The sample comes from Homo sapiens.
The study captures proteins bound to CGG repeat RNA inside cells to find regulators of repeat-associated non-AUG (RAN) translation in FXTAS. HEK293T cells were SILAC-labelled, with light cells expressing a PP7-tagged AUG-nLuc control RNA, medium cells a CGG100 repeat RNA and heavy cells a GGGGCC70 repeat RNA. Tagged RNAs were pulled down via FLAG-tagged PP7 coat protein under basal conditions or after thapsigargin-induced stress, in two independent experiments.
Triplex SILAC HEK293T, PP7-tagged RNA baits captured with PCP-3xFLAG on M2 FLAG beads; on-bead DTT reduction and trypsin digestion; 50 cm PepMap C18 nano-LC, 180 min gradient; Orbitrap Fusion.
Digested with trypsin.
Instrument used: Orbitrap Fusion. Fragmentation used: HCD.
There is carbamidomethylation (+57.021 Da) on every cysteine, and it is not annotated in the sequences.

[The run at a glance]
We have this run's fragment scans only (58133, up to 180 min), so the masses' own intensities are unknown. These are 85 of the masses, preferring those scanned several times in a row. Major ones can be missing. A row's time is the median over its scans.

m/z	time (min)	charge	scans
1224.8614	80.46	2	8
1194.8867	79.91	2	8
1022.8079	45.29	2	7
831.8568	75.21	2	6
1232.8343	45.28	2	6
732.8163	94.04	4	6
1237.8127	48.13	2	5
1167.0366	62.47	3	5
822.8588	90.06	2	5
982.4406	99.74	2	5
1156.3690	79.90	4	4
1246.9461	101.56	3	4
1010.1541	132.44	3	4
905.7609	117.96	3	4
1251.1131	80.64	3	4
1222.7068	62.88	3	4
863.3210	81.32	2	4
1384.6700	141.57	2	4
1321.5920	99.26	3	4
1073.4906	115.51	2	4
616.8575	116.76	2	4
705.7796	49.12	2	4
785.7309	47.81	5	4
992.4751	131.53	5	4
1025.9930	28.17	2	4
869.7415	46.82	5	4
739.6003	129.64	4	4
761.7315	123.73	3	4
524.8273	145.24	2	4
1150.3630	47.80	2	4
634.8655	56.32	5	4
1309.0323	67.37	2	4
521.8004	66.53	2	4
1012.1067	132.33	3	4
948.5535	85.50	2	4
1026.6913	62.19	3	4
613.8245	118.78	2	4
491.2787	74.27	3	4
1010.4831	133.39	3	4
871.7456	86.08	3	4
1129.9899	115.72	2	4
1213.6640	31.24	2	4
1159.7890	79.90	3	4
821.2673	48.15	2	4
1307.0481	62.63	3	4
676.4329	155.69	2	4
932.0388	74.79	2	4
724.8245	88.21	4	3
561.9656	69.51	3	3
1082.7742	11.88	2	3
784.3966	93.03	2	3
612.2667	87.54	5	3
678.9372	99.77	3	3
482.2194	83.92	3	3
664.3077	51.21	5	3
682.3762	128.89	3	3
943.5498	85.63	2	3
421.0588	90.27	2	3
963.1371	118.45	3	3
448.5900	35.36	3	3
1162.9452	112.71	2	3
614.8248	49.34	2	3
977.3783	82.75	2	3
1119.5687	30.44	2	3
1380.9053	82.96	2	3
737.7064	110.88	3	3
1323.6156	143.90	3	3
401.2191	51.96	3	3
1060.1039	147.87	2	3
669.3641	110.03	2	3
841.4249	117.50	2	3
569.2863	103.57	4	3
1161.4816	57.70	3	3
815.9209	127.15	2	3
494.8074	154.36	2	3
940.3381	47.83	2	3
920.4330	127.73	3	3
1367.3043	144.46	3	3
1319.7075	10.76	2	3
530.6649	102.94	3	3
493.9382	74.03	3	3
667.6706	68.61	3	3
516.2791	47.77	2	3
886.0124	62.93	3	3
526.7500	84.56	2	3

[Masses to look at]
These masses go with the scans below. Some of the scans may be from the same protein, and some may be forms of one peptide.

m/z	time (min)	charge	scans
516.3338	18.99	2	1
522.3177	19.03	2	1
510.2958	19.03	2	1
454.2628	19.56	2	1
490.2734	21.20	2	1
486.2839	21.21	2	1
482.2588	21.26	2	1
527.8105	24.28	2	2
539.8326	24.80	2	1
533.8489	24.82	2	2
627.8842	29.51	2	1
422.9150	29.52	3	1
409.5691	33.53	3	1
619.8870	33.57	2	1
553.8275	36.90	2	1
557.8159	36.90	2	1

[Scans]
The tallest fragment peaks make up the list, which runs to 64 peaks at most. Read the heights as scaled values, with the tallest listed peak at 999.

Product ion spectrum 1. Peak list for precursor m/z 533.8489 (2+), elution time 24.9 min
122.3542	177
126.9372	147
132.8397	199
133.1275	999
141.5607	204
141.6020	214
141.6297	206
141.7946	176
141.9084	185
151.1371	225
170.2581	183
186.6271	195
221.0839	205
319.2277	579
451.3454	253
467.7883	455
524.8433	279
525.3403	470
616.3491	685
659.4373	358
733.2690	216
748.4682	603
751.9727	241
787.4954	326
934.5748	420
What each peak is:
mz,ion
151.1371,y1 +K[+4.0251]
319.2277,y3 +PA
451.3454,y4 +K[+4.0251]
659.4373,y6 +AH
787.4954,y7 +Q
934.5748,y8 +F
467.7883,y8++
616.3491,b5
748.4682,b6 +K[+4.0251]
133.1275,y1-H2O
524.8433,precursor-H2O++
525.3403,precursor-NH3++
Likeliest peptide: K[+4.0251]FQAHK[+4.0251]PAK[+4.0251]
Est. probability: 0.99

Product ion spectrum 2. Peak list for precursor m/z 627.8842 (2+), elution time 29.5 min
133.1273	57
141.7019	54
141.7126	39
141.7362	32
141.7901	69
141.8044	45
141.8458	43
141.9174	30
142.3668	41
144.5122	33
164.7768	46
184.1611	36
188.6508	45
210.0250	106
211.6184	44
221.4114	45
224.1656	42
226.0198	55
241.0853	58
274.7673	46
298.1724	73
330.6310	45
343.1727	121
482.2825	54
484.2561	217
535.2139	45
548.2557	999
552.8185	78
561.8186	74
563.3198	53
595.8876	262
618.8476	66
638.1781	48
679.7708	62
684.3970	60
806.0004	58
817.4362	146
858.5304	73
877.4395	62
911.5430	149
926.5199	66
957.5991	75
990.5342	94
What each peak is:
mz,ion
298.1724,y2 +M[+15.9949]K[+4.0251]
877.4395,y7
990.5342,y8 +I
561.8186,y9++ +K[+4.0251]
858.5304,b7
957.5991,b8 +V
552.8185,b9++ +M[+15.9949]
133.1273,y1-H2O
684.3970,y6-CH4SO
926.5199,y8-CH4SO
595.8876,precursor-CH4SO++
Likeliest peptide: K[+4.0251]K[+4.0251]IEHDVVM[+15.9949]K[+4.0251]
Est. probability: 0.85

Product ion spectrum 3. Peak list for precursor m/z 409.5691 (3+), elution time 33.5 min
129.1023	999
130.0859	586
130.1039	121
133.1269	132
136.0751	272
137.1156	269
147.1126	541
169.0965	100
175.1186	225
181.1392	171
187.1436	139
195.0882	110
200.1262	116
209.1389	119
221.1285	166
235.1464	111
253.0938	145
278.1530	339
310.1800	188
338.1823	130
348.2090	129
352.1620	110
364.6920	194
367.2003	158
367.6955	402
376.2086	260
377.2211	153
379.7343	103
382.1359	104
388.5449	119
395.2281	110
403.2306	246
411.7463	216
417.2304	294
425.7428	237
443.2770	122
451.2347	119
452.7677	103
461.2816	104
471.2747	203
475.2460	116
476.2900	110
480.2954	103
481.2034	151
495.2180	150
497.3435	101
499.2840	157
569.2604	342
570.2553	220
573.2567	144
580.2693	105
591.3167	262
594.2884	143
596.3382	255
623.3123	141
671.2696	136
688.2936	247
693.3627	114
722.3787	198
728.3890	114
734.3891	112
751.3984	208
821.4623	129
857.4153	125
What each peak is:
mz,ion
147.1126,y1 +K
278.1530,y2 +M
377.2211,y3 +V
476.2900,y4 +V
591.3167,y5 +D
364.6920,y6++ +H
857.4153,y7 +E
129.1023,b2++ +KK
376.2086,b6++
425.7428,b7++ +V
130.0859,y1-NH3
310.1800,b5-NH3++
734.3891,b6-NH3
367.2003,b6-H2O++
367.6955,b6-NH3++
417.2304,b7-NH3++
253.0938,int. HD
352.1620,int. HDV
382.1359,int. EHD
481.2034,int. EHDV
495.2180,int. IEHD
Likeliest peptide: KKIEHDVVMK
Est. probability: 0.99

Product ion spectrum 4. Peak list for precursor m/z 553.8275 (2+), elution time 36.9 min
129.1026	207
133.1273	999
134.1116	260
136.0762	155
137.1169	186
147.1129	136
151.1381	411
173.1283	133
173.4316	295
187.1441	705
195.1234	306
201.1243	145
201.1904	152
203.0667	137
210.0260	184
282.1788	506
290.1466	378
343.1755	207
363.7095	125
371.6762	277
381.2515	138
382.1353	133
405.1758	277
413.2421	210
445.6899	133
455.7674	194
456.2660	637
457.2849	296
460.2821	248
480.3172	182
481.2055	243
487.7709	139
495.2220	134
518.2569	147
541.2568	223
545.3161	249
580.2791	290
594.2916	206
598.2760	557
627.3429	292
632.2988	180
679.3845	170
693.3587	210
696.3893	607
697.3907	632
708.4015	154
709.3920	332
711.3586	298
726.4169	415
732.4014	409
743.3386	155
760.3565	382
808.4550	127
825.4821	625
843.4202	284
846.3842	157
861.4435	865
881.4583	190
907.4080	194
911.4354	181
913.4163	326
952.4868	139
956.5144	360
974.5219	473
What each peak is:
mz,ion
151.1381,y1 +K[+4.0251]
282.1788,y2 +M
381.2515,y3 +V
480.3172,y4 +V
732.4014,y6 +HD
861.4435,y7 +E
974.5219,y8 +I
487.7709,y8++
627.3429,b5
726.4169,b6 +V
363.7095,b6++
825.4821,b7 +V
413.2421,b7++
956.5144,b8 +M
133.1273,y1-H2O
134.1116,y1-NH3
843.4202,y7-H2O
708.4015,b6-H2O
709.3920,b6-NH3
808.4550,b7-NH3
545.3161,precursor-NH3++
382.1353,int. EHD
481.2055,int. EHDV
495.2220,int. IEHD
Likeliest peptide: K[+4.0251]IEHDVVMK[+4.0251]
Est. probability: 0.99

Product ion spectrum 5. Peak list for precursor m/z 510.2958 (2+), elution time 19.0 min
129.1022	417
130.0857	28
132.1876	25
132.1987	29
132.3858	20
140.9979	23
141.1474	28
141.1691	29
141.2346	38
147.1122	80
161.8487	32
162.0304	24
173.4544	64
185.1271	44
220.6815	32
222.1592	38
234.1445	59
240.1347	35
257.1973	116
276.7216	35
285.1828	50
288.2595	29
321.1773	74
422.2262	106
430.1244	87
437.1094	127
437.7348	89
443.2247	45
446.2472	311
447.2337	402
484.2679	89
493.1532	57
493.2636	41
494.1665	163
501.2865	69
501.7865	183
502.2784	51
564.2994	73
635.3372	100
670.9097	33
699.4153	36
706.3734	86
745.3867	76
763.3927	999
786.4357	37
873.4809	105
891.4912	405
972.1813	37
What each peak is:
mz,ion
147.1122,y1 +K
234.1445,y2 +S
321.1773,y3 +S
422.2262,y4 +T
493.2636,y5 +A
564.2994,y6 +A
635.3372,y7 +A
706.3734,y8 +A
763.3927,y9 +G
891.4912,y10 +K
446.2472,y10++
257.1973,b2 +KK
699.4153,b8
873.4809,b10 +SS
129.1022,y1-H2O
130.0857,y1-NH3
745.3867,y9-H2O
437.7348,y10-NH3++
501.2865,precursor-H2O++
501.7865,precursor-NH3++
Likeliest peptide: KKGAAAATSSK
Est. probability: 0.99

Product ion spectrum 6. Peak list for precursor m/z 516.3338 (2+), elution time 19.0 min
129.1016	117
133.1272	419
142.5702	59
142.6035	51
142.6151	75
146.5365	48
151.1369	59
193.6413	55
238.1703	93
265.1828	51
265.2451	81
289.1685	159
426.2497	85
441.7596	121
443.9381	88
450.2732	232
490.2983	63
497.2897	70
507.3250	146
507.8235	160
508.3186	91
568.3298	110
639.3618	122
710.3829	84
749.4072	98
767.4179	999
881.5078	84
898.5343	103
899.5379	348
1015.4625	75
What each peak is:
mz,ion
151.1369,y1 +K[+4.0251]
238.1703,y2 +S
426.2497,y4 +TS
497.2897,y5 +A
568.3298,y6 +A
639.3618,y7 +A
767.4179,y9 +GA
899.5379,y10 +K[+4.0251]
450.2732,y10++
265.2451,b2 +K[+4.0251]K[+4.0251]
133.1272,y1-H2O
749.4072,y9-H2O
441.7596,y10-NH3++
507.3250,precursor-H2O++
507.8235,precursor-NH3++
Likeliest peptide: K[+4.0251]K[+4.0251]GAAAATSSK[+4.0251]
Est. probability: 0.99

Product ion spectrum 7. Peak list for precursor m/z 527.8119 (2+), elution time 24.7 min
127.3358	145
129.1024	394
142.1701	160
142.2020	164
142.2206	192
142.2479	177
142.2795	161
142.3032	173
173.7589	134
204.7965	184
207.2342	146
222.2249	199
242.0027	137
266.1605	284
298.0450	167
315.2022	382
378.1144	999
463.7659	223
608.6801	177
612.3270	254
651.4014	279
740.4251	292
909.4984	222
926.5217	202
What each peak is:
mz,ion
315.2022,y3 +PAK
651.4014,y6 +AHK
926.5217,y8 +FQ
463.7659,y8++
612.3270,b5
740.4251,b6 +K
129.1024,y1-H2O
909.4984,y8-NH3
Likeliest peptide: KFQAHKPAK
Est. probability: 0.98

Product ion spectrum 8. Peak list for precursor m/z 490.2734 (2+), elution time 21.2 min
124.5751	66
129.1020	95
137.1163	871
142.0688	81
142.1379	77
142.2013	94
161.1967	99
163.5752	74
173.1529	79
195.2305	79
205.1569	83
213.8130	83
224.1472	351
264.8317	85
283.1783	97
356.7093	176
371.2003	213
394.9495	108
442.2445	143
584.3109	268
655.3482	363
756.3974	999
What each peak is:
mz,ion
371.2003,y3 +SEK[+8.0142]
584.3109,y6 +AAA
655.3482,y7 +A
756.3974,y8 +T
224.1472,b2 +SK[+8.0142]
137.1163,y1-H2O
Likeliest peptide: SK[+8.0142]TAAAASEK[+8.0142]
Est. probability: 0.99

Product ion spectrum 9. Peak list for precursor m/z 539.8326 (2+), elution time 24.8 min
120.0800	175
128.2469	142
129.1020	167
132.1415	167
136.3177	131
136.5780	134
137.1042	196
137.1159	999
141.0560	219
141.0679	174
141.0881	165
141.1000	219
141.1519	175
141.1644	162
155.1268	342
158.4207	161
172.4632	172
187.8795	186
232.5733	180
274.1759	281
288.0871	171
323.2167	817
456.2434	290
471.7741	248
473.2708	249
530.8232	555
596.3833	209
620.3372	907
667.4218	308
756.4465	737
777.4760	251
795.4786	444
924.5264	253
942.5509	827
What each peak is:
mz,ion
155.1268,y1 +K[+8.0142]
323.2167,y3 +PA
596.3833,y5 +HK[+8.0142]
667.4218,y6 +A
795.4786,y7 +Q
942.5509,y8 +F
471.7741,y8++
620.3372,b5
756.4465,b6 +K[+8.0142]
924.5264,b8 +PA
137.1159,y1-H2O
530.8232,precursor-H2O++
274.1759,int. HK[+8.0142]
473.2708,int. QAHK[+8.0142]
120.0800,imm F
Likeliest peptide: K[+8.0142]FQAHK[+8.0142]PAK[+8.0142]
Est. probability: 0.99

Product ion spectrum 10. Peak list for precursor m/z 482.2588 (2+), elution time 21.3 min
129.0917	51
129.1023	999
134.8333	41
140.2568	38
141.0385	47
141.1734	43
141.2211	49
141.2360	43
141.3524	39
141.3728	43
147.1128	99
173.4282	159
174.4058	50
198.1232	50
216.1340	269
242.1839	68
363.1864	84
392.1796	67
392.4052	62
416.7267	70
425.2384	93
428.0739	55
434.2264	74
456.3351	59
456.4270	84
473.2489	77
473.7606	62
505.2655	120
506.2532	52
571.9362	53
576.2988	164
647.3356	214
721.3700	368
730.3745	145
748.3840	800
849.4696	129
What each peak is:
mz,ion
147.1128,y1 +K
363.1864,y3 +SE
434.2264,y4 +A
505.2655,y5 +A
576.2988,y6 +A
647.3356,y7 +A
748.3840,y8 +T
216.1340,b2 +SK
129.1023,y1-H2O
730.3745,y8-H2O
198.1232,b2-H2O
473.2489,precursor-H2O++
Likeliest peptide: SKTAAAASEK
Est. probability: 0.99

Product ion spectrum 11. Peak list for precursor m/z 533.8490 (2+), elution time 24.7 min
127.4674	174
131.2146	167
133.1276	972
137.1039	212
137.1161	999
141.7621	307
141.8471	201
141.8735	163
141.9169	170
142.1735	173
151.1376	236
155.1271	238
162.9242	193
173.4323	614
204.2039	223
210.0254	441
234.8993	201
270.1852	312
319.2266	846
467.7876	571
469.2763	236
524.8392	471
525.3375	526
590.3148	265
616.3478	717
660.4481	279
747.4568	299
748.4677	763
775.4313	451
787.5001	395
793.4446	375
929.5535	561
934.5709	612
Same precursor as scan 1 and at about the same time. Shared peaks include scan 1's b5, b6, y1, y3, y7, y8 and y8++.
What each peak is:
mz,ion
151.1376,y1 +K[+4.0251]
319.2266,y3 +PA
787.5001,y7
934.5709,y8 +F
467.7876,y8++
616.3478,b5
748.4677,b6 +K[+4.0251]
133.1276,y1-H2O
524.8392,precursor-H2O++
525.3375,precursor-NH3++
Likeliest peptide: K[+4.0251]FQAHK[+4.0251]PAK[+4.0251]
Est. probability: 0.99

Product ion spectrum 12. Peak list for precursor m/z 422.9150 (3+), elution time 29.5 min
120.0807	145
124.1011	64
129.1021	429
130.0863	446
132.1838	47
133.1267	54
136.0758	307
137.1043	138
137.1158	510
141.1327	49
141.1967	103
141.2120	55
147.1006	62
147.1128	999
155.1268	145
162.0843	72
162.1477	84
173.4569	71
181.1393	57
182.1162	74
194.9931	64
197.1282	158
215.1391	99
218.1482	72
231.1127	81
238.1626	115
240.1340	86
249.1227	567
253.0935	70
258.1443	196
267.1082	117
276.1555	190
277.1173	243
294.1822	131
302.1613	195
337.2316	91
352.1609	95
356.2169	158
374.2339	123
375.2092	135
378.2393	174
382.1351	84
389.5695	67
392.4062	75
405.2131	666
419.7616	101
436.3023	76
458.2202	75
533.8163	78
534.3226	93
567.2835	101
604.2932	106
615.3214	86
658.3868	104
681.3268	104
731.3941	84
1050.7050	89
What each peak is:
mz,ion
155.1268,y1 +K[+8.0142]
302.1613,y2 +M[+15.9949]
615.3214,y5 +DVV
137.1158,b2++ +K[+8.0142]K[+8.0142]
238.1626,y2-CH4SO
337.2316,y3-CH4SO
436.3023,y4-CH4SO
Likeliest peptide: K[+8.0142]K[+8.0142]IEHDVVM[+15.9949]K[+8.0142]
Est. probability: 0.35

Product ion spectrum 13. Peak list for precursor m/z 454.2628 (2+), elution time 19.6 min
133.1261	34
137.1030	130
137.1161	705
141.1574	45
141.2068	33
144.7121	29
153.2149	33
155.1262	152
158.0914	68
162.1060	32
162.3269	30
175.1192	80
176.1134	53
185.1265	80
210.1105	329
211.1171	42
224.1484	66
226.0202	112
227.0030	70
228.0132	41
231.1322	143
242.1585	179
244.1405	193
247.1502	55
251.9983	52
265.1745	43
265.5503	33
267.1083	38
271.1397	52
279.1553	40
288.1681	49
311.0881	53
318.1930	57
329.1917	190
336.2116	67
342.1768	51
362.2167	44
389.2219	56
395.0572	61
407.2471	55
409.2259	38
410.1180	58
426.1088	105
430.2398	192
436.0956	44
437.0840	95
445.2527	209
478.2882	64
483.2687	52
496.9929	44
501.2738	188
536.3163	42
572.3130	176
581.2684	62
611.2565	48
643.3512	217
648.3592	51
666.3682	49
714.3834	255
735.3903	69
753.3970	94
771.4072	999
What each peak is:
mz,ion
155.1262,y1 +K[+8.0142]
242.1585,y2 +S
329.1917,y3 +S
430.2398,y4 +T
501.2738,y5 +A
572.3130,y6 +A
643.3512,y7 +A
714.3834,y8 +A
771.4072,y9 +G
265.1745,b3 +K[+8.0142]GA
336.2116,b4 +A
407.2471,b5 +A
478.2882,b6 +A
666.3682,b8 +TS
753.3970,b9 +S
137.1161,y1-H2O
224.1484,y2-H2O
483.2687,y5-H2O
231.1322,b6-NH3++
648.3592,b8-H2O
735.3903,b9-H2O
445.2527,precursor-H2O++
271.1397,int. GAAA
Likeliest peptide: K[+8.0142]GAAAATSSK[+8.0142]
Est. probability: 0.99

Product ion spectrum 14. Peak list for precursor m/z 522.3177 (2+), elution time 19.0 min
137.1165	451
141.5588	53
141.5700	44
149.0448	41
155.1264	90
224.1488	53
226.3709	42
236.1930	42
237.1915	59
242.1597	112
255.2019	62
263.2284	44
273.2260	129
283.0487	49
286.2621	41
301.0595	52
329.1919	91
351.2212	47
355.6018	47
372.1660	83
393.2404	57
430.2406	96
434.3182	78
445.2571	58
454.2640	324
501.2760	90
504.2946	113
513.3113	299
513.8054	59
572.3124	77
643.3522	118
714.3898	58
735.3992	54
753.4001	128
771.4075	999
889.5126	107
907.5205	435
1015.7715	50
Relative to scan 13, this peptide measures about 136.11 Da heavier. Recurring here: that scan's y2, y3, y4, y5, y6, y7, y8 and y9. Shifted by that mass: that scan's b9 to 889.5126 (b10 here).
What each peak is:
mz,ion
155.1264,y1 +K[+8.0142]
242.1597,y2 +S
329.1919,y3 +S
430.2406,y4 +T
501.2760,y5 +A
572.3124,y6 +A
643.3522,y7 +A
714.3898,y8 +A
771.4075,y9 +G
907.5205,y10 +K[+8.0142]
454.2640,y10++
273.2260,b2 +K[+8.0142]K[+8.0142]
889.5126,b10
445.2571,b10++
137.1165,y1-H2O
224.1488,y2-H2O
753.4001,y9-H2O
513.3113,precursor-H2O++
513.8054,precursor-NH3++
Likeliest peptide: K[+8.0142]K[+8.0142]GAAAATSSK[+8.0142]
Est. probability: 0.99

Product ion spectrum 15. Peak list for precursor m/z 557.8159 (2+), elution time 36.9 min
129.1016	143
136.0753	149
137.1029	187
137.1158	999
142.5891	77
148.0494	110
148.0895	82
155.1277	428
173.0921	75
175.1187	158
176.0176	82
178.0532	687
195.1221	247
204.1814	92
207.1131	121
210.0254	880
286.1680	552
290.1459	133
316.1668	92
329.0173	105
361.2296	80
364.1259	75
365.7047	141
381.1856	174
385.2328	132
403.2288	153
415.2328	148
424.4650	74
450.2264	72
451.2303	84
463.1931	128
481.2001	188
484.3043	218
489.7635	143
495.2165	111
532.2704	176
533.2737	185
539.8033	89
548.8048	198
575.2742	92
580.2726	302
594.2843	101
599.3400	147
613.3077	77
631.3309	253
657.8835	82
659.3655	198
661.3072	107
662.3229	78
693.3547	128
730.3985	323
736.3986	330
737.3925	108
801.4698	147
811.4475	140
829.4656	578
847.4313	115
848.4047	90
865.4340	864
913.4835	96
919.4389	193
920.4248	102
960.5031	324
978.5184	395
What each peak is:
mz,ion
155.1277,y1 +K[+8.0142]
286.1680,y2 +M
385.2328,y3 +V
484.3043,y4 +V
599.3400,y5 +D
736.3986,y6 +H
865.4340,y7 +E
978.5184,y8 +I
489.7635,y8++
631.3309,b5
316.1668,b5++
730.3985,b6 +V
365.7047,b6++
829.4656,b7 +V
415.2328,b7++
960.5031,b8 +M
137.1158,y1-H2O
847.4313,y7-H2O
848.4047,y7-NH3
361.2296,b3-H2O
811.4475,b7-H2O
801.4698,a7
548.8048,precursor-H2O++
451.2303,int. HDVV
Likeliest peptide: K[+8.0142]IEHDVVMK[+8.0142]
Est. probability: 0.99

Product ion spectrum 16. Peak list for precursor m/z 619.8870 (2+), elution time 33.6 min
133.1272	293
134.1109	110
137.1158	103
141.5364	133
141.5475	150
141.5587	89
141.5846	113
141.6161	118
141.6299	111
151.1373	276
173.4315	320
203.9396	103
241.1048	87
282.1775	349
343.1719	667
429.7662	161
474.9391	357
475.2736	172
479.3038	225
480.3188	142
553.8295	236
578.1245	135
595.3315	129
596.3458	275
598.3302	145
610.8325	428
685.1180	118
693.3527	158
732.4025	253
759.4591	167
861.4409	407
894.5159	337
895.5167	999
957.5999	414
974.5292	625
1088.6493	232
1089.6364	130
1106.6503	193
Compared with scan 2, the neutral mass is about 15.99 Da lighter. Recurring here: scan 2's b8. Shifted by that mass, divided by the ion's charge: scan 2's y2 to 282.1775, y7 to 861.4409, y8 to 974.5292, y9++ to 553.8295.
What each peak is:
mz,ion
151.1373,y1 +K[+4.0251]
282.1775,y2 +M
480.3188,y4 +VV
595.3315,y5 +D
732.4025,y6 +H
861.4409,y7 +E
974.5292,y8 +I
1106.6503,y9 +K[+4.0251]
553.8295,y9++
759.4591,b6
429.7662,b7++ +V
957.5999,b8 +V
479.3038,b8++
1088.6493,b9 +M
133.1272,y1-H2O
134.1109,y1-NH3
1089.6364,y9-NH3
Likeliest peptide: K[+4.0251]K[+4.0251]IEHDVVMK[+4.0251]
Est. probability: 0.99

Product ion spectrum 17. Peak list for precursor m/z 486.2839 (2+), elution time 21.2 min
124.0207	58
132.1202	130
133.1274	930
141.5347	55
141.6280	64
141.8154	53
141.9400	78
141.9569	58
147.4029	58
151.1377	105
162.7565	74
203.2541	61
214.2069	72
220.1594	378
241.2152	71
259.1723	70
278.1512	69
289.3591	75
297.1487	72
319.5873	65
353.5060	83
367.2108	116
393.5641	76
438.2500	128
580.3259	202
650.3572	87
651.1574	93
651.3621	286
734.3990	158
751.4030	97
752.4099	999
What each peak is:
mz,ion
151.1377,y1 +K[+4.0251]
367.2108,y3 +SE
438.2500,y4 +A
580.3259,y6 +AA
651.3621,y7 +A
752.4099,y8 +T
220.1594,b2 +SK[+4.0251]
133.1274,y1-H2O
734.3990,y8-H2O
Likeliest peptide: SK[+4.0251]TAAAASEK[+4.0251]
Est. probability: 0.99

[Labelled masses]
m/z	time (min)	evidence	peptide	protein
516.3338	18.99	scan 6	K[+4.0251]K[+4.0251]GAAAATSSK[+4.0251]	C19orf53
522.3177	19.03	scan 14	K[+8.0142]K[+8.0142]GAAAATSSK[+8.0142]	C19orf53
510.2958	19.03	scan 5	KKGAAAATSSK	C19orf53
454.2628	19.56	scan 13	K[+8.0142]GAAAATSSK[+8.0142]	C19orf53
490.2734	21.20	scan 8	SK[+8.0142]TAAAASEK[+8.0142]	C19orf53
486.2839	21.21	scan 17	SK[+4.0251]TAAAASEK[+4.0251]	C19orf53
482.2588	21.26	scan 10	SKTAAAASEK	C19orf53
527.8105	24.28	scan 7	KFQAHKPAK	C19orf53
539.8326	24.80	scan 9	K[+8.0142]FQAHK[+8.0142]PAK[+8.0142]	C19orf53
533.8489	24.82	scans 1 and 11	K[+4.0251]FQAHK[+4.0251]PAK[+4.0251]	C19orf53
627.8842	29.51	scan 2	K[+4.0251]K[+4.0251]IEHDVVM[+15.9949]K[+4.0251]	C19orf53
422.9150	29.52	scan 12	K[+8.0142]K[+8.0142]IEHDVVM[+15.9949]K[+8.0142] (only a guess)	C19orf53, if the peptide is right
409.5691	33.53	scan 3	KKIEHDVVMK	C19orf53
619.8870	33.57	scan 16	K[+4.0251]K[+4.0251]IEHDVVMK[+4.0251]	C19orf53
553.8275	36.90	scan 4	K[+4.0251]IEHDVVMK[+4.0251]	C19orf53
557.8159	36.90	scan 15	K[+8.0142]IEHDVVMK[+8.0142]	C19orf53

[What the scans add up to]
- Scans 1, 2, 3, 4, 5, 6, 7, 8, 9, 10, 11, 13, 14, 15, 16 and 17: 6 peptides of Leydig cell tumor 10 kDa protein homolog (C19orf53, Q9UNZ5). These scans cover residues 7-25, 59-68 and 86-96 of its 99 residues. Scan 12 may belong here too.